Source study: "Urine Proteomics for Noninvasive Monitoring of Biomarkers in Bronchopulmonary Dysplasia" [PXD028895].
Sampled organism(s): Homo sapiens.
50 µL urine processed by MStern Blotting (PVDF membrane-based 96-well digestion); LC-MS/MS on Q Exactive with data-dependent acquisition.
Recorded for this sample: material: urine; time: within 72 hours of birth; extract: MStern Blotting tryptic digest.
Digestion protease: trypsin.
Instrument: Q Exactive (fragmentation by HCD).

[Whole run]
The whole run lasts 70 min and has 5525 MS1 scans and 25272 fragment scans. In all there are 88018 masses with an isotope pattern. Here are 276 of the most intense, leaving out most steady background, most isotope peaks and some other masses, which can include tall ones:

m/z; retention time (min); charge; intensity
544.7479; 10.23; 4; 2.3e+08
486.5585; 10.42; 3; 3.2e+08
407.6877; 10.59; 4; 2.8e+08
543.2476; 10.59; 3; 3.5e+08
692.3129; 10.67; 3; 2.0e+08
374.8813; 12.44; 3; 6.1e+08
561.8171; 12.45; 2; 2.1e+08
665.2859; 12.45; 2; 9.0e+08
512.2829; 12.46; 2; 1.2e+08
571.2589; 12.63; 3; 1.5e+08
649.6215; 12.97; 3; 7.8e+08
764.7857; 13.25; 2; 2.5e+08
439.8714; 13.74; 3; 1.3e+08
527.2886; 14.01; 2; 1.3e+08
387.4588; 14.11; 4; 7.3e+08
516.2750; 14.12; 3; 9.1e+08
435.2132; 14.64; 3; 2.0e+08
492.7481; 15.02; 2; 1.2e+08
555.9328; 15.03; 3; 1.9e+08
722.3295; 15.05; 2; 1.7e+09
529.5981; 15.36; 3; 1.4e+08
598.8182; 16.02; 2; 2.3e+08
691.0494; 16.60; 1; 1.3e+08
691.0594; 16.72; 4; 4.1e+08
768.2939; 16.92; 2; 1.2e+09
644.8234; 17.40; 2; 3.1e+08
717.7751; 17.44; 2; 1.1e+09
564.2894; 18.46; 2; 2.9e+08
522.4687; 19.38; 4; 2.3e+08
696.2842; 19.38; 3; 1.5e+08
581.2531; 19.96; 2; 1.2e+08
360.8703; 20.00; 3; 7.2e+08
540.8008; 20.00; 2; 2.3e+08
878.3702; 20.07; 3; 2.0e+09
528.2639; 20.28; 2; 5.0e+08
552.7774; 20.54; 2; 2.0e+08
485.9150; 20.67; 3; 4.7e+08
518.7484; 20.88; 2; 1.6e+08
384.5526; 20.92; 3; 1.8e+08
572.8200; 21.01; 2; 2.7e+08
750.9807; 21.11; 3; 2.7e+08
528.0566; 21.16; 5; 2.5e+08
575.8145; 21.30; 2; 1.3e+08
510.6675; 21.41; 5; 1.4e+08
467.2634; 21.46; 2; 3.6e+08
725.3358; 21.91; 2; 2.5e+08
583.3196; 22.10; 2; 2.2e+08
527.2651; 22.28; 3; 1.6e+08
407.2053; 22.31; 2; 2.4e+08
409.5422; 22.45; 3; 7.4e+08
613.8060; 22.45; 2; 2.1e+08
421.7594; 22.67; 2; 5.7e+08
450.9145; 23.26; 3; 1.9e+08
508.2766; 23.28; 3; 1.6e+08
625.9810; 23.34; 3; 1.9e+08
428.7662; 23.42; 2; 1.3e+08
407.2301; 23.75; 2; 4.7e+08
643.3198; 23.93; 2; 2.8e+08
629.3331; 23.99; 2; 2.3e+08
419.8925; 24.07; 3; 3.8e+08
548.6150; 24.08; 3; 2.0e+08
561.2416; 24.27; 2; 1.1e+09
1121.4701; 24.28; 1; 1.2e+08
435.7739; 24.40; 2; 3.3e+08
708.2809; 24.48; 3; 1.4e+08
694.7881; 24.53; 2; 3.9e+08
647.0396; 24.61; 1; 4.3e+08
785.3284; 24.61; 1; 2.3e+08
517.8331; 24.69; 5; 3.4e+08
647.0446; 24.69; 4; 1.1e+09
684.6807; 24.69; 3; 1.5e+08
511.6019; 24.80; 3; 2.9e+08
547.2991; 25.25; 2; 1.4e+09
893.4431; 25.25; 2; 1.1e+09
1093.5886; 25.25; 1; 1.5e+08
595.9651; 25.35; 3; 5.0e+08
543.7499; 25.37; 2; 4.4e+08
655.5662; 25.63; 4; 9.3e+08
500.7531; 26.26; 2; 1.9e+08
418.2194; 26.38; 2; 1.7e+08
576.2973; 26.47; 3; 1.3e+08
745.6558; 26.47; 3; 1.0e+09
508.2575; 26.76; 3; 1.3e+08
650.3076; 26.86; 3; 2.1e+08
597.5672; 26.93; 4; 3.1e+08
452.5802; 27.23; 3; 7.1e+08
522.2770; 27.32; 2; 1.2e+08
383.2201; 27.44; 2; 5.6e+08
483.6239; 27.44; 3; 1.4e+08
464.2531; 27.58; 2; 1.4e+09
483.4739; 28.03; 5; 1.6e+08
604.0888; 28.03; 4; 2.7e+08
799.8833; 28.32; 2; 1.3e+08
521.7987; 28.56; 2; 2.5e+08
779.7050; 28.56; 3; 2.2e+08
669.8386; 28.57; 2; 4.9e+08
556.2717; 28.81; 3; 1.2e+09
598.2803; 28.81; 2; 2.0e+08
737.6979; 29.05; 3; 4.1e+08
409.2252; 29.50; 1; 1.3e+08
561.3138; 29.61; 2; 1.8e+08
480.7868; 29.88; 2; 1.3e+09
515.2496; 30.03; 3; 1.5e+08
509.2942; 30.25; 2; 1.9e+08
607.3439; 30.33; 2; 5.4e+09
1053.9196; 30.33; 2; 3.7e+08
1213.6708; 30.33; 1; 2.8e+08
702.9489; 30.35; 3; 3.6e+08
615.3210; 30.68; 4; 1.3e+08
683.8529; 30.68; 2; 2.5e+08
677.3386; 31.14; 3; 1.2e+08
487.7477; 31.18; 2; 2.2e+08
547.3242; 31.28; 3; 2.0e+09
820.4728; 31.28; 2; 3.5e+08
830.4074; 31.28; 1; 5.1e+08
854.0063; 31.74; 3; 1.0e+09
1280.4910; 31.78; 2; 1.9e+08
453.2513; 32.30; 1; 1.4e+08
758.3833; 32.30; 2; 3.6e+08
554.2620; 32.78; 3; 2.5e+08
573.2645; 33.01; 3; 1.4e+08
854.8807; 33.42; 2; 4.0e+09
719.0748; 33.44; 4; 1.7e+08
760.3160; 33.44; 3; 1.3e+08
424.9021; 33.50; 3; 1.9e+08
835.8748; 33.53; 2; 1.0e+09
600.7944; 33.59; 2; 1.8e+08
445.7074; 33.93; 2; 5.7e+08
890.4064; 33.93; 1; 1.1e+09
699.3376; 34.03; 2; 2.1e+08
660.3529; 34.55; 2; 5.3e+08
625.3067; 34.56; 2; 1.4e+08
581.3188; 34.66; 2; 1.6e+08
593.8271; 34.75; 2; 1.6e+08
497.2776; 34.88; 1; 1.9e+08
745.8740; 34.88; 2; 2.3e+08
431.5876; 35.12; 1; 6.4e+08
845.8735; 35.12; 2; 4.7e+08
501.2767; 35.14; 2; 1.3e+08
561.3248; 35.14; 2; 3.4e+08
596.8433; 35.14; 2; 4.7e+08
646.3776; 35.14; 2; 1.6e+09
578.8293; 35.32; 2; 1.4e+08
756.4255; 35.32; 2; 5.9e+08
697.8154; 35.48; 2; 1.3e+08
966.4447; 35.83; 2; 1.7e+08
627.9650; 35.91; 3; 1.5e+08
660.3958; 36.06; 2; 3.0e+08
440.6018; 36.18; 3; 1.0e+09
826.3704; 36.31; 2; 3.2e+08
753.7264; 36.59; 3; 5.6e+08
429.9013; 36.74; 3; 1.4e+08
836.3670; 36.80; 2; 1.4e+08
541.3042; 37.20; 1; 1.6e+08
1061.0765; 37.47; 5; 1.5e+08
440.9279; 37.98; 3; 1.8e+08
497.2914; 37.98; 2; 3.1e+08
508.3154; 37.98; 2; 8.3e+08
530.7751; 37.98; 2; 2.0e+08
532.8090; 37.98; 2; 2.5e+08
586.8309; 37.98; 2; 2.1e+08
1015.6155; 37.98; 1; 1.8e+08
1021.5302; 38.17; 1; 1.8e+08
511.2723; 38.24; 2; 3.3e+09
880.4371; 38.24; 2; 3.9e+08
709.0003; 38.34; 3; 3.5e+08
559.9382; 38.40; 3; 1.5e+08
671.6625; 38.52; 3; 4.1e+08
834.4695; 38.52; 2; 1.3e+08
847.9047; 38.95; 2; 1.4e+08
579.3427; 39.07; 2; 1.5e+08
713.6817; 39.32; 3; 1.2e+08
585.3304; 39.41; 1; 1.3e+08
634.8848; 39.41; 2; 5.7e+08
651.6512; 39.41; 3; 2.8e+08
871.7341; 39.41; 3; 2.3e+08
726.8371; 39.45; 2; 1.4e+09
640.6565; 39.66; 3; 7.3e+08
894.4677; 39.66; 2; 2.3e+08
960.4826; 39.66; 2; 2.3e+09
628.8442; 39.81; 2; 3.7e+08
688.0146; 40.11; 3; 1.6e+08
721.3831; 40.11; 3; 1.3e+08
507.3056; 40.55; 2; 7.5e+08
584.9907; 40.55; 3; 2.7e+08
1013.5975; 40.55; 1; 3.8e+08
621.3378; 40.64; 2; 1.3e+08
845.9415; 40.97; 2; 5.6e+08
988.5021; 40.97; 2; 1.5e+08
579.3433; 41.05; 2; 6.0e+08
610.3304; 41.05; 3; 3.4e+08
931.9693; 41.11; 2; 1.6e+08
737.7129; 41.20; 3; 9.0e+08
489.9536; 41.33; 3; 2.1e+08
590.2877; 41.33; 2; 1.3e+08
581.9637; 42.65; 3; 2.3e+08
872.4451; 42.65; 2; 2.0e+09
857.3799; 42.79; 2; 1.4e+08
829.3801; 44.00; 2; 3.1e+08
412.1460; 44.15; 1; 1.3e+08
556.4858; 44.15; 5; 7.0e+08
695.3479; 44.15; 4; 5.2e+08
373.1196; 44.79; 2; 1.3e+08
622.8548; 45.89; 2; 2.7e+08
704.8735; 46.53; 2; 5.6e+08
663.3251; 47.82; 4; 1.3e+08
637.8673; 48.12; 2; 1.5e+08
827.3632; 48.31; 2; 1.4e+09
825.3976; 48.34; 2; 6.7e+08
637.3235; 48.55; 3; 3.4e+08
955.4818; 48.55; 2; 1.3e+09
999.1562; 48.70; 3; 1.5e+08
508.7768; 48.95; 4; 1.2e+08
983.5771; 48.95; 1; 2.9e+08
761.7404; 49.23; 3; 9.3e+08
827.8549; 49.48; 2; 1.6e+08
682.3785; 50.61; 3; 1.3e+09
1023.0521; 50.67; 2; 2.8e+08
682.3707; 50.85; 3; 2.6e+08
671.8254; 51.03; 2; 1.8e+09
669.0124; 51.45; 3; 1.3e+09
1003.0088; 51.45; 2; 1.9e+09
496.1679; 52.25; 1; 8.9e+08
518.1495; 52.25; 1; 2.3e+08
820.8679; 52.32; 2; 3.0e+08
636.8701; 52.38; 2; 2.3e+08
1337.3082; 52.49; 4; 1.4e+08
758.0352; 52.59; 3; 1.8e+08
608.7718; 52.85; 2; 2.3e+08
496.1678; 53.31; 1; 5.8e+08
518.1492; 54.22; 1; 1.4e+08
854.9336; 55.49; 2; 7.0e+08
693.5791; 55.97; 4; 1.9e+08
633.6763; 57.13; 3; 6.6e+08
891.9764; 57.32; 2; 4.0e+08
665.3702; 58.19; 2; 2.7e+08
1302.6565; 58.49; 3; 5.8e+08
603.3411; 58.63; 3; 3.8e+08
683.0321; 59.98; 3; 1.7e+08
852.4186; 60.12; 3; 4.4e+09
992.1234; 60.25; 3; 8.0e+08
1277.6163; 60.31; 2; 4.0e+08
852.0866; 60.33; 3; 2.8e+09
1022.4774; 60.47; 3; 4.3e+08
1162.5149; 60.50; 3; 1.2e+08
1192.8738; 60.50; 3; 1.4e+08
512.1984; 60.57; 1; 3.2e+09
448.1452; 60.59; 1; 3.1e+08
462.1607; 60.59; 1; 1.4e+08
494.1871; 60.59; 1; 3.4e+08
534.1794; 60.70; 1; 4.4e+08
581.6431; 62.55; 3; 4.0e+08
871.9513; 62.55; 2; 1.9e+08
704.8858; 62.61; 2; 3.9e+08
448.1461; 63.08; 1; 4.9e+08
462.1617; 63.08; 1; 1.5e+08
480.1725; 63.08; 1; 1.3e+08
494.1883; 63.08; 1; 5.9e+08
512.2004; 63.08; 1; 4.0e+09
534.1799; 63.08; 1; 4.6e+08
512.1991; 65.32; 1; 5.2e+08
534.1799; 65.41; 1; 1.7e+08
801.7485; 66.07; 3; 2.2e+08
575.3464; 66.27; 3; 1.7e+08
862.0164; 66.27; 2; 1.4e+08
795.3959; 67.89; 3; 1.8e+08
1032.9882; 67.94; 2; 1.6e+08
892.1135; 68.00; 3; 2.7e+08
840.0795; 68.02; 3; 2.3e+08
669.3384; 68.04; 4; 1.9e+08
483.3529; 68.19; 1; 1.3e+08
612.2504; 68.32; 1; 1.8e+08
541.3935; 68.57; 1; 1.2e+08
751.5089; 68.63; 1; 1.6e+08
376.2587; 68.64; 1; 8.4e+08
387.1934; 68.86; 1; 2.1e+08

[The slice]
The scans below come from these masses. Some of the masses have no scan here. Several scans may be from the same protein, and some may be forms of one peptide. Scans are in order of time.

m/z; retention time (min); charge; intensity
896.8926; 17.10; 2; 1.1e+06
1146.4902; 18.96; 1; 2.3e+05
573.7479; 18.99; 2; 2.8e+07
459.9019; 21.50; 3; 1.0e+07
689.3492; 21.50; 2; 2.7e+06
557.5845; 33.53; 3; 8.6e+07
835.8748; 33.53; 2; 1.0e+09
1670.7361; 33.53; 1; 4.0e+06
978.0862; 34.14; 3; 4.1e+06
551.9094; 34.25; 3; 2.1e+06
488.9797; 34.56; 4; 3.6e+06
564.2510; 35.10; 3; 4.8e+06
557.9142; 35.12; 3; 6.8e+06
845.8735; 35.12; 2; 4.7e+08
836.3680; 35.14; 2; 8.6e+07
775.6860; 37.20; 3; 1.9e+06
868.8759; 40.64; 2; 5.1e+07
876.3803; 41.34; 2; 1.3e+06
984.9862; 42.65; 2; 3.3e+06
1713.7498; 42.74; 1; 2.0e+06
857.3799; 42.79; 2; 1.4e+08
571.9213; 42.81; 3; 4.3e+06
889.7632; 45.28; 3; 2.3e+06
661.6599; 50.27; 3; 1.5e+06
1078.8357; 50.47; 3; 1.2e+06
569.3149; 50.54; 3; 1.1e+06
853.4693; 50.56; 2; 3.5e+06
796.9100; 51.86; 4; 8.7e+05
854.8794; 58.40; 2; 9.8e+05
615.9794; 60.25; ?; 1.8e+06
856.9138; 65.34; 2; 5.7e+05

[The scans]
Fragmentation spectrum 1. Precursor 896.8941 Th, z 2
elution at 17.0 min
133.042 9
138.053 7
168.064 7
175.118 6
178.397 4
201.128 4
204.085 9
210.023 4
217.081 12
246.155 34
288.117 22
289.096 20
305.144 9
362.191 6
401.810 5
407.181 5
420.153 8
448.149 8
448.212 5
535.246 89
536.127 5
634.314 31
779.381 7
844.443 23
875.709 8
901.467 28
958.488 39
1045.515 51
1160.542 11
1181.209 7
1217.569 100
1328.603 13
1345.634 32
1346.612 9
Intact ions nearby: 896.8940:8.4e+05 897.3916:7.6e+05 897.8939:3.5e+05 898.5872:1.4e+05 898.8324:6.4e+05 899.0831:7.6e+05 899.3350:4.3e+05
What it could be:
- TDAC[Carbamidomethyl]QGDSGGPLVSSDAR 99%
Protein: Transmembrane protease serine 11E (TMPRSS11E, Q9UL52)
Peak annotations: {"133.042": "imm C(cam)", "175.118": "y1", "217.081": "b2", "246.155": "y2", "288.117": "b3", "289.096": "internal C[Carbamidomethyl]Q", "420.153": "a4", "448.149": "b4", "448.212": "y4", "535.246": "y5", "634.314": "y6", "844.443": "y8", "901.467": "y9", "958.488": "y10", "1045.515": "y11", "1160.542": "y12", "1217.569": "y13", "1328.603": "y14-NH3", "1345.634": "y14"}

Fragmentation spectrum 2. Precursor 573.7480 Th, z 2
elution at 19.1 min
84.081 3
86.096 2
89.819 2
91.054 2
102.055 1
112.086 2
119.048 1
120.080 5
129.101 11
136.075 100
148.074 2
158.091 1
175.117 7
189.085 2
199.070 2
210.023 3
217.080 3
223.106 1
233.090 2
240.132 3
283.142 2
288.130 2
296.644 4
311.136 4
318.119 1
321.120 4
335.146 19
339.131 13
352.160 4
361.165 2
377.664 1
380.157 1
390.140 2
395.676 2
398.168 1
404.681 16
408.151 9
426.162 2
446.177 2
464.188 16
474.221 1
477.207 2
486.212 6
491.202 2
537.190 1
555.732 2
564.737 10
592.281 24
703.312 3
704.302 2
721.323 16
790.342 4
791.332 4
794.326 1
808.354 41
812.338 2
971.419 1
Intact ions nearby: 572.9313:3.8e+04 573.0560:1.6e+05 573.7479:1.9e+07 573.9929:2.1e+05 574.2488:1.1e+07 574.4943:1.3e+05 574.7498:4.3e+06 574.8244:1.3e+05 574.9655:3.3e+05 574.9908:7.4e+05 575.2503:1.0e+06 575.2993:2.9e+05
What it could be:
- [Formyl]-FYSEKEC[Carbamidomethyl]R 85%
Protein: Protein AMBP (AMBP, P02760)
Peak annotations: {"84.081": "imm K-NH3", "102.055": "imm E", "112.086": "imm R-NH3", "120.080": "imm F", "136.075": "imm Y", "148.074": "a1", "158.091": "y1-NH3", "175.117": "y1", "189.085": "internal SE-CO", "199.070": "internal SE-H2O", "217.080": "internal SE", "288.130": "y4-NH3^2", "296.644": "y4^2", "311.136": "a2", "318.119": "y2-NH3", "321.120": "b2-H2O", "335.146": "y2", "339.131": "b2", "352.160": "y5-H2O^2", "361.165": "y5^2", "395.676": "y6-H2O^2", "398.168": "a3", "404.681": "y6^2", "408.151": "b3-H2O", "426.162": "b3", "446.177": "y3-H2O", "464.188": "y3", "477.207": "y7-H2O^2", "486.212": "y7^2", "537.190": "b4-H2O", "564.737": "p-H2O^2", "592.281": "y4", "703.312": "y5-H2O", "704.302": "y5-NH3", "721.323": "y5", "790.342": "y6-H2O", "791.332": "y6-NH3", "794.326": "b6-H2O", "808.354": "y6", "812.338": "b6", "971.419": "y7"}

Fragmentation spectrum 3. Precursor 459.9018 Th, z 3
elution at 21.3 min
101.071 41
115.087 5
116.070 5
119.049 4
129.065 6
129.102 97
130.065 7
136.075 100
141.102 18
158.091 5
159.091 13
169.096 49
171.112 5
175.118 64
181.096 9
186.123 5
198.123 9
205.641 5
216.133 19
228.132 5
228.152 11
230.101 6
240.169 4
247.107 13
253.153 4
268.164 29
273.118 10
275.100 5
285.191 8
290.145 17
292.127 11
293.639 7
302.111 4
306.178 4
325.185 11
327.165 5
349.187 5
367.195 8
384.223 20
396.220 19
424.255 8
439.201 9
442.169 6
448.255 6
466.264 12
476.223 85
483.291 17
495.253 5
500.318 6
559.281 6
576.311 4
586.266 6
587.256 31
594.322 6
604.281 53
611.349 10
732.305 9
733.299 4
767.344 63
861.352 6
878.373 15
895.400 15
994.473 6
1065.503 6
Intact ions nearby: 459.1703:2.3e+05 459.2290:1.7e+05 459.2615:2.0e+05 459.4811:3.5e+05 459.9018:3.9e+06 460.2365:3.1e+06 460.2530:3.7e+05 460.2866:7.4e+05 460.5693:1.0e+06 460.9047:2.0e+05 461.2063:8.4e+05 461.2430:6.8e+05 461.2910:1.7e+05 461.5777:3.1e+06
What it could be:
- SKPAVQYQWDR 90%
- KSPAVQYQWDR 10%
Protein: Endothelial cell-selective adhesion molecule (ESAM, Q96AP7)
Peak annotations for the leading candidate: {"101.071": "imm Q", "136.075": "imm Y", "141.102": "internal PA-CO", "158.091": "y1-NH3", "159.091": "imm W", "169.096": "internal PA", "171.112": "internal AV", "175.118": "y1", "198.123": "b2-H2O", "216.133": "b2", "228.132": "internal VQ", "230.101": "y3-NH3^2", "268.164": "internal PAV", "273.118": "y2-NH3", "285.191": "a3", "290.145": "y2", "292.127": "internal QY", "293.639": "y4-H2O^2", "302.111": "internal WD", "306.178": "b6^2", "367.195": "b4-NH3", "384.223": "b4", "396.220": "internal PAVQ", "439.201": "y6-H2O^2", "466.264": "b5-NH3", "476.223": "y3", "483.291": "b5", "559.281": "internal PAVQY", "586.266": "y4-H2O", "587.256": "y4-NH3", "594.322": "b6-NH3", "604.281": "y4", "611.349": "b6", "767.344": "y5", "878.373": "y6-NH3", "895.400": "y6", "994.473": "y7", "1065.503": "y8"}

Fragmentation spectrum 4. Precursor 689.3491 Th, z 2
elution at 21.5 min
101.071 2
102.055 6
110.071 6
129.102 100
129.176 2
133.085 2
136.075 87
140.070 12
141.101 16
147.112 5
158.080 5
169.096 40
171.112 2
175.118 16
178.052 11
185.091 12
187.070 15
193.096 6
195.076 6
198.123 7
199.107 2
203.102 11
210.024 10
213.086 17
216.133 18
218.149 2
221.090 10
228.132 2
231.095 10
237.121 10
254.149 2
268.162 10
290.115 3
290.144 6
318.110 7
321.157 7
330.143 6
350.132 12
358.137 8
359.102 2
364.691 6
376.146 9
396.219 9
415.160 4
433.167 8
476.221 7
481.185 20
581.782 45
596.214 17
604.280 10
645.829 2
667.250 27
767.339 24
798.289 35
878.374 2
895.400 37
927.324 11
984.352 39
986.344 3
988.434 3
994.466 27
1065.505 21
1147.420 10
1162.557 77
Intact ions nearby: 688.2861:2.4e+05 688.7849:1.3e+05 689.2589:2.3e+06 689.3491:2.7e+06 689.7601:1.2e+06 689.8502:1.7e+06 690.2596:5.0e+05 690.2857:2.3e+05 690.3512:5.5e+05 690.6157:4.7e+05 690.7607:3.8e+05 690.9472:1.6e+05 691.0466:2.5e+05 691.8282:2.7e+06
The same neutral mass as scan 3, at another charge and at about the same time. The peaks in common include that scan's y1, y2, y3, y4, y5, y6, y7 and y8.
What it could be:
- SKPAVQYQWDR 99%
Protein: Endothelial cell-selective adhesion molecule (ESAM, Q96AP7)
Peak annotations: {"101.071": "imm Q", "136.075": "imm Y", "141.101": "internal PA-CO", "169.096": "internal PA", "171.112": "internal AV", "175.118": "y1", "198.123": "b2-H2O", "199.107": "b2-NH3", "216.133": "b2", "228.132": "internal VQ", "268.162": "internal PAV", "290.144": "y2", "396.219": "internal PAVQ", "476.221": "y3", "581.782": "y9^2", "604.280": "y4", "645.829": "y10^2", "767.339": "y5", "878.374": "y6-NH3", "895.400": "y6", "994.466": "y7", "1065.505": "y8", "1162.557": "y9"}

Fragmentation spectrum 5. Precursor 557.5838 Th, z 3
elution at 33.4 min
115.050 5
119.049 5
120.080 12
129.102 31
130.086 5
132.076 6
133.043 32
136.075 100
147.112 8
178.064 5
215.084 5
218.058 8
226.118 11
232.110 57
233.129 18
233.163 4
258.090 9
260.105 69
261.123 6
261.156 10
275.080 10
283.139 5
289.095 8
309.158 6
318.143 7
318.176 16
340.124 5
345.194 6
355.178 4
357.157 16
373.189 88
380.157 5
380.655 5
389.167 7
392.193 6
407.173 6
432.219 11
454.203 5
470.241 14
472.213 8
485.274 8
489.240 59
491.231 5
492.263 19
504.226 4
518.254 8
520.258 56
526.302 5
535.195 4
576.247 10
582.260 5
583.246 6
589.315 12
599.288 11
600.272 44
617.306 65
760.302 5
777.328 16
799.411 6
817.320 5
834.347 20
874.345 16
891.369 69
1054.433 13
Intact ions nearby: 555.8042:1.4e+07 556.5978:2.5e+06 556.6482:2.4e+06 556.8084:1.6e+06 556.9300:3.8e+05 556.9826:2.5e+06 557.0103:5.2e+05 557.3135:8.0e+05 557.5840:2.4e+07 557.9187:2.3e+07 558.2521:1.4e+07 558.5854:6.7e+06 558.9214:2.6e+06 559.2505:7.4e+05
What it could be:
- C[Carbamidomethyl]VLFPYGGC[Carbamidomethyl]QGNGNK 99%
Protein: Protein AMBP (AMBP, P02760)
Peak annotations: {"115.050": "internal GG", "120.080": "imm F", "129.102": "y1-H2O", "130.086": "y1-NH3", "133.043": "a1", "136.075": "imm Y", "147.112": "y1", "218.058": "internal GC[Carbamidomethyl]", "232.110": "a2", "233.129": "internal PY-CO", "260.105": "b2", "261.123": "internal PY", "261.156": "y2", "275.080": "internal GGC[Carbamidomethyl]", "289.095": "internal C[Carbamidomethyl]Q", "318.143": "internal PYG", "318.176": "y3", "345.194": "a3", "355.178": "b3-H2O", "373.189": "b3", "380.655": "y7-NH3^2", "389.167": "y7^2", "432.219": "y4", "472.213": "y5-NH3", "489.240": "y5", "492.263": "a4", "520.258": "b4", "535.195": "internal PYGGC[Carbamidomethyl]", "576.247": "y11^2", "589.315": "a5", "600.272": "y6-NH3", "617.306": "b5", "760.302": "y7-NH3", "777.328": "y7", "817.320": "y8-NH3", "834.347": "y8", "874.345": "y9-NH3", "891.369": "y9"}

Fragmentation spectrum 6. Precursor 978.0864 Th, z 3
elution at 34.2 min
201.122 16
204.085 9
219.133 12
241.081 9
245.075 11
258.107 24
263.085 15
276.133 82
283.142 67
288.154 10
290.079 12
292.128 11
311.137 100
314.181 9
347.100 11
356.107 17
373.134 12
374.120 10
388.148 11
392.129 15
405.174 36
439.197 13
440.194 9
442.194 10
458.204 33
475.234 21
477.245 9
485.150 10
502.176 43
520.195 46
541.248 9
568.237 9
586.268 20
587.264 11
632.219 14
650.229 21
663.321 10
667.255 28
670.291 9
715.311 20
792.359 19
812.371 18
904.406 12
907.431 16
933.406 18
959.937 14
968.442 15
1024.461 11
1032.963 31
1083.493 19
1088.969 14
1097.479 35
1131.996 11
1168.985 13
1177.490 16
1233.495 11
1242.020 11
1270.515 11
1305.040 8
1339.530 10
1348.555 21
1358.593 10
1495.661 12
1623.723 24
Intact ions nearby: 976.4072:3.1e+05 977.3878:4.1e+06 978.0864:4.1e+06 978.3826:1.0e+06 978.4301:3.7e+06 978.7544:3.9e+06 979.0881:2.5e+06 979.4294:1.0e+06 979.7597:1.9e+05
What it could be:
- GKQYWEYQFQHQPSQEEC[Carbamidomethyl]EGSSLS 99%
Protein: Vitronectin (VTN, P04004)
Peak annotations: {"201.122": "y2-H2O", "219.133": "y2", "288.154": "y3-H2O", "314.181": "b3", "347.100": "internal C[Carbamidomethyl]EG", "439.197": "internal YQF", "442.194": "internal PSQE", "477.245": "b4", "541.248": "internal QFQH", "568.237": "internal EYQF", "663.321": "b5", "792.359": "b6", "812.371": "b12^2", "904.406": "b14^2", "959.937": "b15-NH3^2", "968.442": "b15^2", "1024.461": "b16-NH3^2", "1032.963": "b16^2", "1083.493": "b8", "1088.969": "b17-NH3^2", "1097.479": "b17^2", "1168.985": "b18-NH3^2", "1177.490": "b18^2", "1233.495": "b19-NH3^2", "1242.020": "b19^2", "1270.515": "b20^2", "1305.040": "b21-H2O^2", "1348.555": "b22-H2O^2", "1358.593": "b10", "1495.661": "b11", "1623.723": "b12"}

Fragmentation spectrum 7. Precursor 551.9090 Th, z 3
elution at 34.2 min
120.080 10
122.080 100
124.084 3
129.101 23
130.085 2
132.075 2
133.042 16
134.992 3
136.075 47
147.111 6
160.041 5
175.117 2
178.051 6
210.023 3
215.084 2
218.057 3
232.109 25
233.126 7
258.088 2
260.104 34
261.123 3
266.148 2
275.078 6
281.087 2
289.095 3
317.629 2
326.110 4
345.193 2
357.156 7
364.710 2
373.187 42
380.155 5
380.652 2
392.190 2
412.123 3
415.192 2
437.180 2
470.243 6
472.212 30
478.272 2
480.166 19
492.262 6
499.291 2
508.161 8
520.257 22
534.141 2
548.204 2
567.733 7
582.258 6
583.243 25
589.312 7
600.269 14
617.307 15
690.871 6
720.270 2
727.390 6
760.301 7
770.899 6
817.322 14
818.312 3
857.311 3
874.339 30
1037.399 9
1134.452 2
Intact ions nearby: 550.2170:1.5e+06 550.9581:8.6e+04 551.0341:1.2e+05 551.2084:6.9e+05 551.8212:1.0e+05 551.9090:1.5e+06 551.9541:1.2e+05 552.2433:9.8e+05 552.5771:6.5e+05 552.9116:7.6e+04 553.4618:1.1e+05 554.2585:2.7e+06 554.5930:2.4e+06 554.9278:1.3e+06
What it could be:
- C[Carbamidomethyl]VLFPYGGC[Carbamidomethyl]QGN[Ammonia-loss]GNK 35%
- C[Carbamidomethyl]VLFPYGGC[Carbamidomethyl]QGNGN[Ammonia-loss]K 35%
Protein: Protein AMBP (AMBP, P02760), if the peptide is right
Peak annotations for the leading candidate: {"120.080": "imm F", "129.101": "y1-H2O", "130.085": "y1-NH3", "133.042": "a1", "136.075": "imm Y", "147.111": "y1", "218.057": "internal GC[Carbamidomethyl]", "232.109": "a2", "233.126": "internal PY-CO", "260.104": "b2", "261.123": "internal PY", "275.078": "internal GGC[Carbamidomethyl]", "289.095": "internal C[Carbamidomethyl]Q", "326.110": "internal GN[Ammonia-loss]GN", "345.193": "a3", "373.187": "b3", "380.652": "y7^2", "415.192": "y4", "472.212": "y5", "492.262": "a4", "520.257": "b4", "567.733": "y11^2", "583.243": "y6-NH3", "589.312": "a5", "600.269": "y6", "617.307": "b5", "760.301": "y7", "817.322": "y8", "857.311": "y9-NH3", "874.339": "y9", "1037.399": "y10", "1134.452": "y11"}

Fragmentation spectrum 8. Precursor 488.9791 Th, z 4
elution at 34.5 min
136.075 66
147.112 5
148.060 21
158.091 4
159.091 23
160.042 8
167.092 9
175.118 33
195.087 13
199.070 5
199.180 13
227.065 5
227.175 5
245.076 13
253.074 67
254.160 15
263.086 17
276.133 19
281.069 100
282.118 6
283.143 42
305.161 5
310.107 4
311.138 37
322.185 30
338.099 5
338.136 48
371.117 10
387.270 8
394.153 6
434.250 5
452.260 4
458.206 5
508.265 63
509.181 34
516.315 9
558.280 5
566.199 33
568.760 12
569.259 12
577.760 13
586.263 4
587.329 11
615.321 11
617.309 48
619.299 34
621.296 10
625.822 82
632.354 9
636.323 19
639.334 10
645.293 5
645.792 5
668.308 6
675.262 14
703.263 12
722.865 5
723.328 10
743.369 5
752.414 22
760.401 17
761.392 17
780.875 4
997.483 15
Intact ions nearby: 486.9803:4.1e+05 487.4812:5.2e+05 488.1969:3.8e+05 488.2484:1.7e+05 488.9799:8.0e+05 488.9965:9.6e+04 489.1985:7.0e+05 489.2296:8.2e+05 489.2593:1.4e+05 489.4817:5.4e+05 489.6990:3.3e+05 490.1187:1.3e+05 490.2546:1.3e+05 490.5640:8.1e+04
What it could be:
- C[Pyro-carbamidomethyl]HIDGHPRPTYQWFR 75%
Protein: Inactive tyrosine-protein kinase 7 (PTK7, Q13308), if the peptide is right
Peak annotations: {"136.075": "imm Y", "158.091": "y1-NH3", "159.091": "imm W", "167.092": "internal GH-CO", "175.118": "y1", "195.087": "internal GH", "253.074": "a2", "254.160": "internal PR", "281.069": "b2", "305.161": "y2-NH3", "322.185": "y2", "394.153": "b3", "452.260": "internal PRPT", "508.265": "y3", "509.181": "b4", "558.280": "y13^3", "566.199": "b5", "568.760": "b10-H2O^2", "569.259": "b10-H2O^2 13C", "577.760": "b10^2", "615.321": "internal PRPTY", "617.309": "y9-NH3^2", "619.299": "y4-NH3", "625.822": "y9^2", "636.323": "y4", "675.262": "a6", "703.263": "b6", "722.865": "y11^2", "723.328": "b12^2", "997.483": "y7"}

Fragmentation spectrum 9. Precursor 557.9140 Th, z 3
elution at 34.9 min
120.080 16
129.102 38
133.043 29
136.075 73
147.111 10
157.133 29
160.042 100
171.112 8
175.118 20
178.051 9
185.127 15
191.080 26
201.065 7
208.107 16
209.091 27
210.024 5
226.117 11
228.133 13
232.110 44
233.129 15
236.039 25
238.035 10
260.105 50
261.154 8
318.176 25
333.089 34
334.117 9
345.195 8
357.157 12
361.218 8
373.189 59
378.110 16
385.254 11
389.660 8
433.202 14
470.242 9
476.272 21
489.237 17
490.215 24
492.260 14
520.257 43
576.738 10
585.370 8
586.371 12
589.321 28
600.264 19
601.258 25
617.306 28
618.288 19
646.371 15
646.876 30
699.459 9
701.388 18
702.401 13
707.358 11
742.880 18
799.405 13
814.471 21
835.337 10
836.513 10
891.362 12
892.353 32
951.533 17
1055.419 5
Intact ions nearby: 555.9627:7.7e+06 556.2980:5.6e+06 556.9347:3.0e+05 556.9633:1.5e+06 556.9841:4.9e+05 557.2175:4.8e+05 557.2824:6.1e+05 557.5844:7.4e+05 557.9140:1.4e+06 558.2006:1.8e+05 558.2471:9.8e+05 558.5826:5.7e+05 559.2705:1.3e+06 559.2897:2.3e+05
Relative to scan 5, this peptide measures about 0.99 Da heavier. Shared peaks include that scan's b2, b3, b4, b5, y1, y2 and y3. Shifted by that mass, divided by the ion's charge: scan 5's y4 to 433.202, y7^2 to 389.660, y8 to 835.337, y9 to 892.353, y11^2 to 576.738.
What it could be:
- C[Carbamidomethyl]VLFPYGGC[Carbamidomethyl]QGN[Deamidated]GNK 98%
Protein: Protein AMBP (AMBP, P02760)
Peak annotations: {"120.080": "imm F", "129.102": "y1-H2O", "133.043": "a1", "136.075": "imm Y", "147.111": "y1", "232.110": "a2", "260.105": "b2", "261.154": "y2", "318.176": "y3", "345.195": "a3", "373.189": "b3", "389.660": "y7^2", "433.202": "y4", "492.260": "a4", "520.257": "b4", "576.738": "y11^2", "601.258": "y6-NH3", "617.306": "b5", "835.337": "y8", "892.353": "y9", "1055.419": "y10"}

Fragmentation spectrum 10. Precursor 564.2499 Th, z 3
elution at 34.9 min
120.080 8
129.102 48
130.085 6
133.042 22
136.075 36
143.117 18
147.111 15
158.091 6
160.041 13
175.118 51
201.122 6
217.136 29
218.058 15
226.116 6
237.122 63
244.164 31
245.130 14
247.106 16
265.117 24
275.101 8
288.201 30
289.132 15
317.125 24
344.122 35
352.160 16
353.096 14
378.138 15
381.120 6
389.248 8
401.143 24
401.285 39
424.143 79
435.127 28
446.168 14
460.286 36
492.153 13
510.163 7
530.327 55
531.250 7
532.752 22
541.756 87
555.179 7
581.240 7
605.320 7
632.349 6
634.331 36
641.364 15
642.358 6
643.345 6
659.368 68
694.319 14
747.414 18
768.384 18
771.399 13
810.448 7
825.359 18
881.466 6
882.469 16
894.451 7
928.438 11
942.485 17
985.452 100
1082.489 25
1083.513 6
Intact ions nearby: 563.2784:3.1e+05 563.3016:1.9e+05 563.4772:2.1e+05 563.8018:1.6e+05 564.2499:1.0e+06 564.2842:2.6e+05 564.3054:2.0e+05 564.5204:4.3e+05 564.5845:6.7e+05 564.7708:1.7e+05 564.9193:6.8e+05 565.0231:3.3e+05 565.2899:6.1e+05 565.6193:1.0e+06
What it could be:
- EYC[Carbamidomethyl]GVPGD[Dehydrated]GDEELLR 50%
- EYC[Carbamidomethyl]GVPGDGD[Dehydrated]EELLR 35%
Protein: Protein AMBP (AMBP, P02760)
Peak annotations for the leading candidate: {"133.042": "imm C(cam)", "136.075": "imm Y", "158.091": "y1-NH3", "175.118": "y1", "218.058": "internal C[Carbamidomethyl]G", "265.117": "a2", "275.101": "b2-H2O", "288.201": "y2", "317.125": "internal C[Carbamidomethyl]GV", "381.120": "internal YC[Carbamidomethyl]G", "401.285": "y3", "424.143": "internal PGD[Dehydrated]GD", "435.127": "b3-H2O", "492.153": "b4-H2O", "510.163": "b4", "530.327": "y4", "532.752": "y10-H2O^2", "541.756": "y10^2", "641.364": "y5-H2O", "659.368": "y5", "928.438": "y8", "985.452": "y9"}

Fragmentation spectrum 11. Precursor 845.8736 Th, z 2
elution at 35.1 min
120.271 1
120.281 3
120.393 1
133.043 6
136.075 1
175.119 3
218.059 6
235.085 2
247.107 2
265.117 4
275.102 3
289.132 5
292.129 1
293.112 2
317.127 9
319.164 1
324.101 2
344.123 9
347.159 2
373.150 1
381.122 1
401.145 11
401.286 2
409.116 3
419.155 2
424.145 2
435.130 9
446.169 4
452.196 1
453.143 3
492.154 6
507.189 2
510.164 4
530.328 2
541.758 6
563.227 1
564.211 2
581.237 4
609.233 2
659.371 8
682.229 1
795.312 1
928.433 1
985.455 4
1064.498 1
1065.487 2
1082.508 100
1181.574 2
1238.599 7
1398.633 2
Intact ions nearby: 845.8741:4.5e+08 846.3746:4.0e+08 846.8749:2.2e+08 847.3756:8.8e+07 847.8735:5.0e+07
What it could be:
- EYC[Carbamidomethyl]GVPGD[Dehydrated]GDEELLR 45%
- EYC[Carbamidomethyl]GVPGDGD[Dehydrated]EELLR 45%
Protein: Protein AMBP (AMBP, P02760)
Peak annotations for the leading candidate: {"133.043": "imm C(cam)", "136.075": "imm Y", "175.119": "y1", "218.059": "internal C[Carbamidomethyl]G", "265.117": "a2", "275.102": "b2-H2O", "293.112": "b2", "317.127": "internal C[Carbamidomethyl]GV", "324.101": "internal YC[Carbamidomethyl]", "381.122": "internal YC[Carbamidomethyl]G", "401.286": "y3", "424.145": "internal PGD[Dehydrated]GD", "435.130": "b3-H2O", "453.143": "b3", "492.154": "b4-H2O", "510.164": "b4", "530.328": "y4", "541.758": "y10^2", "581.237": "a5", "609.233": "b5", "659.371": "y5", "928.433": "y8", "985.455": "y9", "1064.498": "y10-H2O", "1065.487": "y10-NH3", "1082.508": "y10", "1181.574": "y11", "1238.599": "y12", "1398.633": "y13"}

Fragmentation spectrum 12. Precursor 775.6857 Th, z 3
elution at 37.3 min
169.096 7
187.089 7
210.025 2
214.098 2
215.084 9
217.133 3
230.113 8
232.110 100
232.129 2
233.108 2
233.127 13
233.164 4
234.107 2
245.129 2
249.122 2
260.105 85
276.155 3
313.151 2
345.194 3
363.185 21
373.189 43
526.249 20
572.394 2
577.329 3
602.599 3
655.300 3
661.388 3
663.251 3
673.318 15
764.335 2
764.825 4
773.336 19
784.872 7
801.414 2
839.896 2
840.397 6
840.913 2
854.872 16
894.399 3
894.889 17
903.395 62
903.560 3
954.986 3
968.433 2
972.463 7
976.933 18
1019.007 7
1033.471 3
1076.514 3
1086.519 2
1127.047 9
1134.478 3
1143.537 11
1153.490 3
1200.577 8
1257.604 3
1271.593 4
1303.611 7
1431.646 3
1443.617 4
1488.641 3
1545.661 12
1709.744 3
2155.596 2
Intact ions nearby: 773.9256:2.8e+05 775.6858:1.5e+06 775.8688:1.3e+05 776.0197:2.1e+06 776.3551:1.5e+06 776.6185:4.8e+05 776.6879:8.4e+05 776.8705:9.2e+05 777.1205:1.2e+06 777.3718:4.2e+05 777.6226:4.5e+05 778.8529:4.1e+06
Compared with scan 5, this peptide measures about 654.31 Da heavier. Recurring here: scan 5's b2 and b3. Moved by the same mass: that scan's y1 to 801.414 (y6 here), y3 to 972.463 (y8 here), y4 to 1086.519 (y9 here), y5 to 1143.537 (y10 here), y7 to 1431.646 (y12 here).
What it could be:
- C[Carbamidomethyl]VLFPYGGC[Carbamidomethyl]QGNGNKFYSEK 99%
Protein: Protein AMBP (AMBP, P02760)
Peak annotations: {"217.133": "internal FP-CO", "232.110": "a2", "245.129": "internal FP", "260.105": "b2", "276.155": "y2", "345.194": "a3", "363.185": "y3", "373.189": "b3", "526.249": "y4", "655.300": "y5-H2O", "663.251": "internal PYGGC[Carbamidomethyl]Q", "673.318": "y5", "764.335": "y14-H2O^2", "764.825": "y14-NH3^2", "773.336": "y14^2", "801.414": "y6", "854.872": "y15^2", "894.399": "y16-H2O^2", "894.889": "y16-NH3^2", "903.395": "y16^2", "972.463": "y8", "976.933": "y17^2", "1033.471": "y18^2", "1086.519": "y9", "1143.537": "y10", "1271.593": "y11", "1431.646": "y12", "1488.641": "y13", "1545.661": "y14"}

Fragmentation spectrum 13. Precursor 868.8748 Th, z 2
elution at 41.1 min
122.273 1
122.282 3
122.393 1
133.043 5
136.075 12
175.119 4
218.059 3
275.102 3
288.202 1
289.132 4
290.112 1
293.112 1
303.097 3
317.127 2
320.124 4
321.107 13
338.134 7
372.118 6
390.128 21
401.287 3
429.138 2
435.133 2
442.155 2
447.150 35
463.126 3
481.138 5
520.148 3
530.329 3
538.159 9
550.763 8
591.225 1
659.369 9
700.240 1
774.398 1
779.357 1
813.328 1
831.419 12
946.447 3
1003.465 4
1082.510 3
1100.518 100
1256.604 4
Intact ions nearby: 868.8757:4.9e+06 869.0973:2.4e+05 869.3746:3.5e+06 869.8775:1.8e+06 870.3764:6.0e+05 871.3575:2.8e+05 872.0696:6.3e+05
What it could be:
- [Formyl]-EYC[Carbamidomethyl]GVPGDGDEELLR 85%
Protein: Protein AMBP (AMBP, P02760)
Peak annotations: {"133.043": "imm C(cam)", "136.075": "imm Y", "175.119": "y1", "218.059": "internal C[Carbamidomethyl]G", "288.202": "y2", "293.112": "a2", "303.097": "b2-H2O", "317.127": "internal C[Carbamidomethyl]GV", "321.107": "b2", "401.287": "y3", "442.155": "internal PGDGD", "463.126": "b3-H2O", "481.138": "b3", "520.148": "b4-H2O", "530.329": "y4", "538.159": "b4", "550.763": "y10^2", "659.369": "y5", "774.398": "y6", "831.419": "y7", "946.447": "y8", "1003.465": "y9", "1082.510": "y10-H2O", "1100.518": "y10", "1256.604": "y12"}

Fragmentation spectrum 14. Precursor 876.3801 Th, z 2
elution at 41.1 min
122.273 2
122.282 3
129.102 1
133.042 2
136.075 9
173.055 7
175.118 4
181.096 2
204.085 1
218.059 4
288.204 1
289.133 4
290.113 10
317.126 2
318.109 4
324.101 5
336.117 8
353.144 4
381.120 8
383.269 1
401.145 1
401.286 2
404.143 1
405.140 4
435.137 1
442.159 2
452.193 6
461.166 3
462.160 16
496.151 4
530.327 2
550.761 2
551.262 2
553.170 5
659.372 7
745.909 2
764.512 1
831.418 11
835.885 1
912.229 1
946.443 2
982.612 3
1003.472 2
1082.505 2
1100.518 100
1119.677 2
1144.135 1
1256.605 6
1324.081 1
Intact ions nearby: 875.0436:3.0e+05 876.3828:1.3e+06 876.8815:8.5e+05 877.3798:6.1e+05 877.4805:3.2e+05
Compared with scan 13, this peptide measures about 15.01 Da heavier. Recurring here: that scan's y4, y5, y7, y8, y9, y10, y10^2 and y12. Moved by the same mass: that scan's b2 to 336.117, b3 to 496.151, b4 to 553.170.
What it could be:
- [Carbamyl]-EYC[Carbamidomethyl]GVPGDGDEELLR 90%
Protein: Protein AMBP (AMBP, P02760)
Peak annotations: {"133.042": "imm C(cam)", "136.075": "imm Y", "173.055": "b1", "175.118": "y1", "218.059": "internal C[Carbamidomethyl]G", "288.204": "y2", "317.126": "internal C[Carbamidomethyl]GV", "318.109": "b2-H2O", "324.101": "internal YC[Carbamidomethyl]", "336.117": "b2", "381.120": "internal YC[Carbamidomethyl]G", "401.286": "y3", "442.159": "internal PGDGD", "496.151": "b3", "530.327": "y4", "550.761": "y10^2", "551.262": "y10^2 13C", "553.170": "b4", "659.372": "y5", "831.418": "y7", "946.443": "y8", "1003.472": "y9", "1082.505": "y10-H2O", "1100.518": "y10", "1256.605": "y12"}

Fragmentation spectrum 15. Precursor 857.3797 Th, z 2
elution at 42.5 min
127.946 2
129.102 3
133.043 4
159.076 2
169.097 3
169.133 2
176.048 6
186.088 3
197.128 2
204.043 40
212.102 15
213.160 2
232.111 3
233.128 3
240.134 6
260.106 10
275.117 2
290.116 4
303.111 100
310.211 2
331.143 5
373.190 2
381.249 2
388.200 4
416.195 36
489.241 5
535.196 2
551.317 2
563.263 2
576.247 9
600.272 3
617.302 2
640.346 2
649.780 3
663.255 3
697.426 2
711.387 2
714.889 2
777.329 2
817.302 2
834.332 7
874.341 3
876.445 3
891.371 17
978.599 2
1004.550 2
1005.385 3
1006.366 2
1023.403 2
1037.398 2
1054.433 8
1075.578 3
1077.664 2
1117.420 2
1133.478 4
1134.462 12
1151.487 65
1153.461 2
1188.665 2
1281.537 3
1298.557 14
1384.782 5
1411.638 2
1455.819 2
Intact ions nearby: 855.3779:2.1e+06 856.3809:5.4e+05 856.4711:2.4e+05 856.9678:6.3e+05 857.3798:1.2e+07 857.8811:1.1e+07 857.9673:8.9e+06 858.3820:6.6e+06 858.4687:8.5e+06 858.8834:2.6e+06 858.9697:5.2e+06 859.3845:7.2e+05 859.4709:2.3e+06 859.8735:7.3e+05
Against scan 5, this peptide measures about 43.02 Da heavier. Recurring here: scan 5's y5, y7, y9 and y11^2. Shifted by that mass: scan 5's b2 to 303.111, b3 to 416.195, b4 to 563.263.
What it could be:
- [Carbamyl]-C[Carbamidomethyl]VLFPYGGC[Carbamidomethyl]QGNGNK 90%
Protein: Protein AMBP (AMBP, P02760)
Peak annotations: {"129.102": "y1-H2O", "133.043": "imm C(cam)", "176.048": "a1", "186.088": "internal QG", "204.043": "b1", "213.160": "internal VL", "275.117": "a2", "303.111": "b2", "388.200": "a3", "416.195": "b3", "489.241": "y5", "535.196": "internal PYGGC[Carbamidomethyl]", "563.263": "b4", "576.247": "y11^2", "600.272": "y6-NH3", "617.302": "y6", "649.780": "y12^2", "663.255": "internal PYGGC[Carbamidomethyl]Q", "777.329": "y7", "874.341": "y9-NH3", "891.371": "y9", "1037.398": "y10-NH3", "1054.433": "y10", "1134.462": "y11-NH3", "1151.487": "y11", "1281.537": "y12-NH3", "1298.557": "y12", "1411.638": "y13"}

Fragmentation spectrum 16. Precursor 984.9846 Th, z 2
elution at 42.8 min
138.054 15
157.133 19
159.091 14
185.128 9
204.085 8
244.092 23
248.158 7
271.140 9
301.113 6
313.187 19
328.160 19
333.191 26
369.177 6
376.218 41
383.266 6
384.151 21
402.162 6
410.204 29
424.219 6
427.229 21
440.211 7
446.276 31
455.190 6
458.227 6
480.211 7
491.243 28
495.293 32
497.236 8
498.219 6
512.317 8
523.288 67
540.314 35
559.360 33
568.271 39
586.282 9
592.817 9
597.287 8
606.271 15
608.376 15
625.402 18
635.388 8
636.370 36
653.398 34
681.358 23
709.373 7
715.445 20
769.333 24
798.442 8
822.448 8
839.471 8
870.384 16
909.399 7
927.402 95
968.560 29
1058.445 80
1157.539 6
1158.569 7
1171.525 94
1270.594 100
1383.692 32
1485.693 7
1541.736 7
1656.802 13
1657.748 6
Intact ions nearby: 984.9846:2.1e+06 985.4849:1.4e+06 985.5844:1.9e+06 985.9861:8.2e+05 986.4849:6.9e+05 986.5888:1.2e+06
What it could be:
- AIQDGTIVLMGTYDDGATK 99%
Protein: Protein FAM3C (FAM3C, Q92520)
Peak annotations: {"157.133": "a2", "185.128": "b2", "244.092": "internal QD", "248.158": "y2", "301.113": "internal QDG", "313.187": "b3", "376.218": "y4", "402.162": "internal QDGT", "410.204": "b4-H2O", "491.243": "y5", "568.271": "b6-H2O", "586.282": "b6", "606.271": "y6", "681.358": "b7-H2O", "769.333": "y7", "798.442": "b8", "870.384": "y8", "909.399": "y9-H2O", "927.402": "y9", "1058.445": "y10", "1171.525": "y11", "1270.594": "y12", "1383.692": "y13", "1541.736": "y15"}

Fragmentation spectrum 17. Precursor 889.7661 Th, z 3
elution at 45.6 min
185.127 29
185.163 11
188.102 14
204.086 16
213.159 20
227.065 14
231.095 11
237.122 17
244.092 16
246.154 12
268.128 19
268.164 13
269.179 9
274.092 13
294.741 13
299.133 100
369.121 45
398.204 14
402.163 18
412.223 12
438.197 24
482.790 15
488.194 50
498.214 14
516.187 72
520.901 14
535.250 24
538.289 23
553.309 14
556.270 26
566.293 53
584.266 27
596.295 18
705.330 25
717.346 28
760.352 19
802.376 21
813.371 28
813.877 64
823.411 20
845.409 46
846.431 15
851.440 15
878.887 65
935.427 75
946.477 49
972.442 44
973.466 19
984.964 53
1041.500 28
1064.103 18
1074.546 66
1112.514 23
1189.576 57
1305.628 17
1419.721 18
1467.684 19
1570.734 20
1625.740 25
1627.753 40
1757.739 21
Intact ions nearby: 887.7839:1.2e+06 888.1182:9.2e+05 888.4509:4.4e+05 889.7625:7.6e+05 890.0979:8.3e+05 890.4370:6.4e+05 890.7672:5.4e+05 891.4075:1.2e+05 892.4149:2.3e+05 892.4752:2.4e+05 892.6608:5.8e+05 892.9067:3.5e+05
Compared with scan 16, this peptide measures about 698.32 Da heavier. The peaks in common include that scan's b2. Moved by the same mass: that scan's y2 to 946.477 (y8 here), y4 to 1074.546 (y10 here), y5 to 1189.576 (y11 here), y7 to 1467.684 (y13 here), y9 to 1625.740 (y15 here).
What it could be:
- AIQDGTIVLMGTYDDGATKLNDEAR 99%
Protein: Protein FAM3C (FAM3C, Q92520)
Peak annotations: {"185.127": "b2", "188.102": "y3^2", "244.092": "internal DGA", "246.154": "y2", "717.346": "y6", "813.371": "y15^2", "878.887": "y16^2", "935.427": "y17^2", "946.477": "y8", "984.964": "y18^2", "1041.500": "y19^2", "1074.546": "y10", "1189.576": "y11", "1467.684": "y13", "1625.740": "y15"}

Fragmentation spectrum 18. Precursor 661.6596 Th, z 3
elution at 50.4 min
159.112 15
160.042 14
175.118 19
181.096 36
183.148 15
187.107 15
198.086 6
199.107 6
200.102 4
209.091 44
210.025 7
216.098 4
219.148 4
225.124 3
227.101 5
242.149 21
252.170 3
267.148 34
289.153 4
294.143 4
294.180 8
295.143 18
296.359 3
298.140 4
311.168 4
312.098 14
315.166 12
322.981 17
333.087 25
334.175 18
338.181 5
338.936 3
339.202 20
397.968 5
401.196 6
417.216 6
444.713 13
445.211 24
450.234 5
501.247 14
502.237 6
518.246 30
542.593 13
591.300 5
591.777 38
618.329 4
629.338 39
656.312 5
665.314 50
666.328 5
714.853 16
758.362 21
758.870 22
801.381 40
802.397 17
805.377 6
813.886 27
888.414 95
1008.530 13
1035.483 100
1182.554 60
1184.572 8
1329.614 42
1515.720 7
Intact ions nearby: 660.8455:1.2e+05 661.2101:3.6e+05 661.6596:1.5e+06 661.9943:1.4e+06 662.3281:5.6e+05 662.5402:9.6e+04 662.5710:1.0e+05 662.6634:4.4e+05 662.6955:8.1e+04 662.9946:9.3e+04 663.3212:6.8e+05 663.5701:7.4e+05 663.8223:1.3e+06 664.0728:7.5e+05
What it could be:
- EPIQSVFFFSGDKYYR 99%
Protein: Vitronectin (VTN, P04004)
Peak annotations: {"159.112": "internal SV-CO", "175.118": "y1", "187.107": "internal SV", "198.086": "internal QS-H2O", "199.107": "a2", "209.091": "b2-H2O", "216.098": "internal QS", "227.101": "b2", "242.149": "internal IQ", "267.148": "internal FF-CO", "295.143": "internal FF", "315.166": "internal QSV", "334.175": "internal SVF", "338.181": "y2", "339.202": "internal PIQ", "401.196": "y6^2", "444.713": "y7^2", "450.234": "b4-H2O", "501.247": "y3", "518.246": "y8^2", "591.777": "y9^2", "629.338": "y4", "656.312": "y10-H2O^2", "665.314": "y10^2", "714.853": "y11^2", "758.362": "y12^2", "758.870": "y12^2 13C", "801.381": "y6", "813.886": "y13-NH3^2", "888.414": "y7", "1035.483": "y8", "1182.554": "y9", "1329.614": "y10", "1515.720": "y12"}

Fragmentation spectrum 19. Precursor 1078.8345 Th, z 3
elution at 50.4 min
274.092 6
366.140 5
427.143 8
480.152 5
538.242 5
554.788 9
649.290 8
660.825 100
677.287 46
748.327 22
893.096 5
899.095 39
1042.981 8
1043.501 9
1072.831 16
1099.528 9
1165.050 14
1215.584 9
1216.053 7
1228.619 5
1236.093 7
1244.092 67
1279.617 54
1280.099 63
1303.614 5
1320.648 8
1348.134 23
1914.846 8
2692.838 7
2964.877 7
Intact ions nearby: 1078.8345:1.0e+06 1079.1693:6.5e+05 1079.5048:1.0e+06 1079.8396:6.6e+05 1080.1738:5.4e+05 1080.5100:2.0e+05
What it could be:
- [Gln->pyro-Glu]-QEEGLHAGTMLTTFTAQDPDRYMQQNIR 90%
Protein: Cadherin-2 (CDH2, P19022)
Peak annotations: {"427.143": "b4", "554.788": "y8^2", "649.290": "a6", "660.825": "y10^2", "677.287": "b6", "748.327": "b7", "1042.981": "y17^2", "1072.831": "p-H2O^3", "1099.528": "y18^2", "1165.050": "y19^2", "1215.584": "y20^2", "1244.092": "y21^2", "1279.617": "y22^2", "1303.614": "y10-NH3", "1320.648": "y10", "1348.134": "y23^2", "1914.846": "b18"}

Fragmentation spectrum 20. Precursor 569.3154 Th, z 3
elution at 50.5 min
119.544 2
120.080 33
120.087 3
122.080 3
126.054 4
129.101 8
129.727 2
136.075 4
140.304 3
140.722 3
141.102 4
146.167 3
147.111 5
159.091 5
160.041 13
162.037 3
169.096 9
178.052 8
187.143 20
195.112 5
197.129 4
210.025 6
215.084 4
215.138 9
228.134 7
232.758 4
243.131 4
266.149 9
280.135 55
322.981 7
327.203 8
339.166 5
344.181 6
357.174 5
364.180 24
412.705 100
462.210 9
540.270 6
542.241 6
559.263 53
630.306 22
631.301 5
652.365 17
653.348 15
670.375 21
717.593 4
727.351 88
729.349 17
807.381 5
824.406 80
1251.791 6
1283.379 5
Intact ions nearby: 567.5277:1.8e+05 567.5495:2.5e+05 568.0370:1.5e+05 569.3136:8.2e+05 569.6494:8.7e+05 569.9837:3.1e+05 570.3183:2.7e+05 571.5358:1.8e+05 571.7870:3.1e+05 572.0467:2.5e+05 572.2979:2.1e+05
What it could be:
- TLELNVLVPPAPPSCR 99%
Protein: Endothelial cell-selective adhesion molecule (ESAM, Q96AP7)
Peak annotations: {"141.102": "internal PA-CO", "169.096": "internal PA", "187.143": "a2", "195.112": "internal PP", "197.129": "b2-H2O", "215.138": "b2", "228.134": "internal LN", "243.131": "internal LE", "266.149": "internal PPA", "280.135": "y5^2", "327.203": "internal LNV", "339.166": "internal ELN-H2O", "344.181": "b3", "357.174": "internal ELN", "364.180": "y7^2", "412.705": "y8^2", "462.210": "y4", "542.241": "y5-NH3", "559.263": "y5", "630.306": "y6", "652.365": "b6-H2O", "653.348": "b6-NH3", "670.375": "b6", "727.351": "y7", "807.381": "y8-NH3", "824.406": "y8"}

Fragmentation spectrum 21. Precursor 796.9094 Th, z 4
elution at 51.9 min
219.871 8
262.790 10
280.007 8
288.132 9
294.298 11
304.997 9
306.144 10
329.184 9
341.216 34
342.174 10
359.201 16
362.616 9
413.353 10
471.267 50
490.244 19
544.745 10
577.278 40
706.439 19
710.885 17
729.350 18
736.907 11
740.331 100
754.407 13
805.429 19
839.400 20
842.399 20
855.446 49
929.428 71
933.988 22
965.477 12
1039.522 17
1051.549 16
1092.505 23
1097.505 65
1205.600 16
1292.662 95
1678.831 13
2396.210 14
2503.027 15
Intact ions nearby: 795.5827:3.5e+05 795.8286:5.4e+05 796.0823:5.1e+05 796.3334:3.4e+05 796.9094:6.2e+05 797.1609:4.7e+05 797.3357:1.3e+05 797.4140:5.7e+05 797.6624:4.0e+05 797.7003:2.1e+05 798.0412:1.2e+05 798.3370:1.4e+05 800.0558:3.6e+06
What it could be:
- EKEDQVLSYINGVTTSKPGVSLVYSMPSR 90%
Protein: Endothelial cell-selective adhesion molecule (ESAM, Q96AP7)
Peak annotations: {"341.216": "internal QVL", "342.174": "y3-NH3", "359.201": "y3", "490.244": "y4", "577.278": "y5", "710.885": "y13^2", "729.350": "b6", "740.331": "y6", "754.407": "y14^2", "839.400": "y7", "855.446": "y16^2", "1039.522": "y9", "1092.505": "b9", "1205.600": "b10", "1292.662": "y12"}

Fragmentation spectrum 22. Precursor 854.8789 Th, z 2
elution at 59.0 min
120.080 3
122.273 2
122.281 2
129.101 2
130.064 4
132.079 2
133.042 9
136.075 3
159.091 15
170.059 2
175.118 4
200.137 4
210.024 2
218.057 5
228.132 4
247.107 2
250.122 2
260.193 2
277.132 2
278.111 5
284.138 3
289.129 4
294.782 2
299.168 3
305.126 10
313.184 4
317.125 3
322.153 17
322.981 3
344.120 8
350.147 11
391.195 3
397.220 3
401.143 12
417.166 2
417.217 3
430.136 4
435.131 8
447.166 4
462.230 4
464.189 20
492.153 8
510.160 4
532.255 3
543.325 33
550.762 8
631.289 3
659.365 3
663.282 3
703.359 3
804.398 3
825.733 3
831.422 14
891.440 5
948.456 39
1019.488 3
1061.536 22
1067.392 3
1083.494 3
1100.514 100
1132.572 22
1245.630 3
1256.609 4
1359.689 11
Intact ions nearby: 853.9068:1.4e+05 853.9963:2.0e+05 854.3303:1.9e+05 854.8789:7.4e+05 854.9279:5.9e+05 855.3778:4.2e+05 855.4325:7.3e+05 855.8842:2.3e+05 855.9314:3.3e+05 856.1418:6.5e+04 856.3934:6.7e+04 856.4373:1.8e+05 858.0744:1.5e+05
Compared with scan 13, this peptide measures about 27.99 Da lighter. The peaks in common include scan 13's y1, y5, y7, y10, y10^2 and y12. Moved by the same mass: that scan's b4 to 510.160.
What it could be:
- EYC[Carbamidomethyl]GVPGDGDEELLR 90%
Protein: Protein AMBP (AMBP, P02760)
Peak annotations: {"133.042": "imm C(cam)", "136.075": "imm Y", "175.118": "y1", "317.125": "internal C[Carbamidomethyl]GV", "435.131": "b3-H2O", "492.153": "b4-H2O", "510.160": "b4", "550.762": "y10^2", "659.365": "y5", "831.422": "y7", "1083.494": "y10-NH3", "1100.514": "y10", "1256.609": "y12"}
Further peaks fit a co-eluting peptide: WYNLAIGSTC[Carbamidomethyl]PWLK, 2+, precursor 854.93. Ions: y2 260.193, b2 350.147, b3 464.189, y4 543.325, y5 703.359, y6 804.398, y8 948.456, y9 1061.536, y10 1132.572

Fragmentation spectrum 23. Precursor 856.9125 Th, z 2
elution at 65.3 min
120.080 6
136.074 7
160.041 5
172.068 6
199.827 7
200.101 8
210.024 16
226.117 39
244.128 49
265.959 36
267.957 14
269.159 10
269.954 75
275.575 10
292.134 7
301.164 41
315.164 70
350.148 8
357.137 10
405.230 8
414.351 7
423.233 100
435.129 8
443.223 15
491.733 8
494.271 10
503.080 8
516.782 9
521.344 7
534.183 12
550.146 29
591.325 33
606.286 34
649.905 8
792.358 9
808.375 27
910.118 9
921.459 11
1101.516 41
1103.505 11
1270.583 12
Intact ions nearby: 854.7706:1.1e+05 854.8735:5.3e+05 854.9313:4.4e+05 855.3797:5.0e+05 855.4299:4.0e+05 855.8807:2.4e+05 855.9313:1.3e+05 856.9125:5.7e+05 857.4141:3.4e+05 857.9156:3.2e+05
What it could be:
- [Carbamyl]-SIAQYWLGC[Carbamidomethyl]PAPGHL 90%
Protein: Vitronectin (VTN, P04004)
Peak annotations: {"136.074": "imm Y", "200.101": "internal AQ", "226.117": "b2-H2O", "244.128": "b2", "269.159": "y2", "315.164": "b3", "350.148": "internal YW", "423.233": "y4", "443.223": "b4", "494.271": "y5", "591.325": "y6", "606.286": "b5", "792.358": "b6", "808.375": "y8", "921.459": "y9", "1270.583": "y11"}

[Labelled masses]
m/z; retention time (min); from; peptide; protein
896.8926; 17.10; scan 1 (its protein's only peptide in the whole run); TDAC[Carbamidomethyl]QGDSGGPLVSSDAR; TMPRSS11E (rests on one peptide)
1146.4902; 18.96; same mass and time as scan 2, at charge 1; [Formyl]-FYSEKEC[Carbamidomethyl]R; AMBP
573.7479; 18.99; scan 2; [Formyl]-FYSEKEC[Carbamidomethyl]R; AMBP
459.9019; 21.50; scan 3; SKPAVQYQWDR; ESAM
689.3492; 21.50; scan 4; SKPAVQYQWDR; ESAM
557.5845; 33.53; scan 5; C[Carbamidomethyl]VLFPYGGC[Carbamidomethyl]QGNGNK; AMBP
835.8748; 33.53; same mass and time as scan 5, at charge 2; C[Carbamidomethyl]VLFPYGGC[Carbamidomethyl]QGNGNK; AMBP
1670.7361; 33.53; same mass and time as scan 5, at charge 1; C[Carbamidomethyl]VLFPYGGC[Carbamidomethyl]QGNGNK; AMBP
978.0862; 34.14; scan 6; GKQYWEYQFQHQPSQEEC[Carbamidomethyl]EGSSLS; VTN
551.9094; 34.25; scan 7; C[Carbamidomethyl]VLFPYGGC[Carbamidomethyl]QGN[Ammonia-loss]GNK (only a guess); AMBP, if the peptide is right
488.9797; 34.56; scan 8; C[Pyro-carbamidomethyl]HIDGHPRPTYQWFR (uncertain); PTK7, if the peptide is right
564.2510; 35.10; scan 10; EYC[Carbamidomethyl]GVPGD[Dehydrated]GDEELLR (site uncertain); AMBP
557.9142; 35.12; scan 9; C[Carbamidomethyl]VLFPYGGC[Carbamidomethyl]QGN[Deamidated]GNK; AMBP
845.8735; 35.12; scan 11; EYC[Carbamidomethyl]GVPGD[Dehydrated]GDEELLR (site uncertain); AMBP
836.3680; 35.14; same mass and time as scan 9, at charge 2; C[Carbamidomethyl]VLFPYGGC[Carbamidomethyl]QGN[Deamidated]GNK; AMBP
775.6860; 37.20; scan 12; C[Carbamidomethyl]VLFPYGGC[Carbamidomethyl]QGNGNKFYSEK; AMBP
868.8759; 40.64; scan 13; [Formyl]-EYC[Carbamidomethyl]GVPGDGDEELLR; AMBP
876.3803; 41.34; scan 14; [Carbamyl]-EYC[Carbamidomethyl]GVPGDGDEELLR; AMBP
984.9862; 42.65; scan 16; AIQDGTIVLMGTYDDGATK; FAM3C
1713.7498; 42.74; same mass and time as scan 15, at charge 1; [Carbamyl]-C[Carbamidomethyl]VLFPYGGC[Carbamidomethyl]QGNGNK; AMBP
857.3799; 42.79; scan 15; [Carbamyl]-C[Carbamidomethyl]VLFPYGGC[Carbamidomethyl]QGNGNK; AMBP
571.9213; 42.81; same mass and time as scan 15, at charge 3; [Carbamyl]-C[Carbamidomethyl]VLFPYGGC[Carbamidomethyl]QGNGNK; AMBP
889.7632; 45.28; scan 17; AIQDGTIVLMGTYDDGATKLNDEAR; FAM3C
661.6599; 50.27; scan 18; EPIQSVFFFSGDKYYR; VTN
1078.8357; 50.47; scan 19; [Gln->pyro-Glu]-QEEGLHAGTMLTTFTAQDPDRYMQQNIR; CDH2
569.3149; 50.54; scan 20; TLELNVLVPPAPPSCR; ESAM
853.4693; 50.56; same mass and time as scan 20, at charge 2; TLELNVLVPPAPPSCR; ESAM
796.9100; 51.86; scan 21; EKEDQVLSYINGVTTSKPGVSLVYSMPSR; ESAM
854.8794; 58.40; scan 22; EYC[Carbamidomethyl]GVPGDGDEELLR; AMBP
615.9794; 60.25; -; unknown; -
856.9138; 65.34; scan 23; [Carbamyl]-SIAQYWLGC[Carbamidomethyl]PAPGHL; VTN

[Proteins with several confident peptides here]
- Scans 2, 5, 9, 10, 11, 12, 13, 14, 15 and 22: 4 peptides of Protein AMBP (AMBP, P02760). These scans cover residues 312-349 of its 352 residues. Scan 7 may belong here too.
- Scans 3, 4, 20 and 21: 3 peptides of Endothelial cell-selective adhesion molecule (ESAM, Q96AP7). These scans cover residues 79-107, 144-159 and 179-189 of its 390 residues.
- Scans 6, 18 and 23: 3 peptides of Vitronectin (VTN, P04004). These scans cover residues 276-299, 431-446 and 464-478 of its 478 residues.
- Scans 16 and 17: 2 peptides of Protein FAM3C (FAM3C, Q92520). These scans cover residues 138-162 of its 227 residues.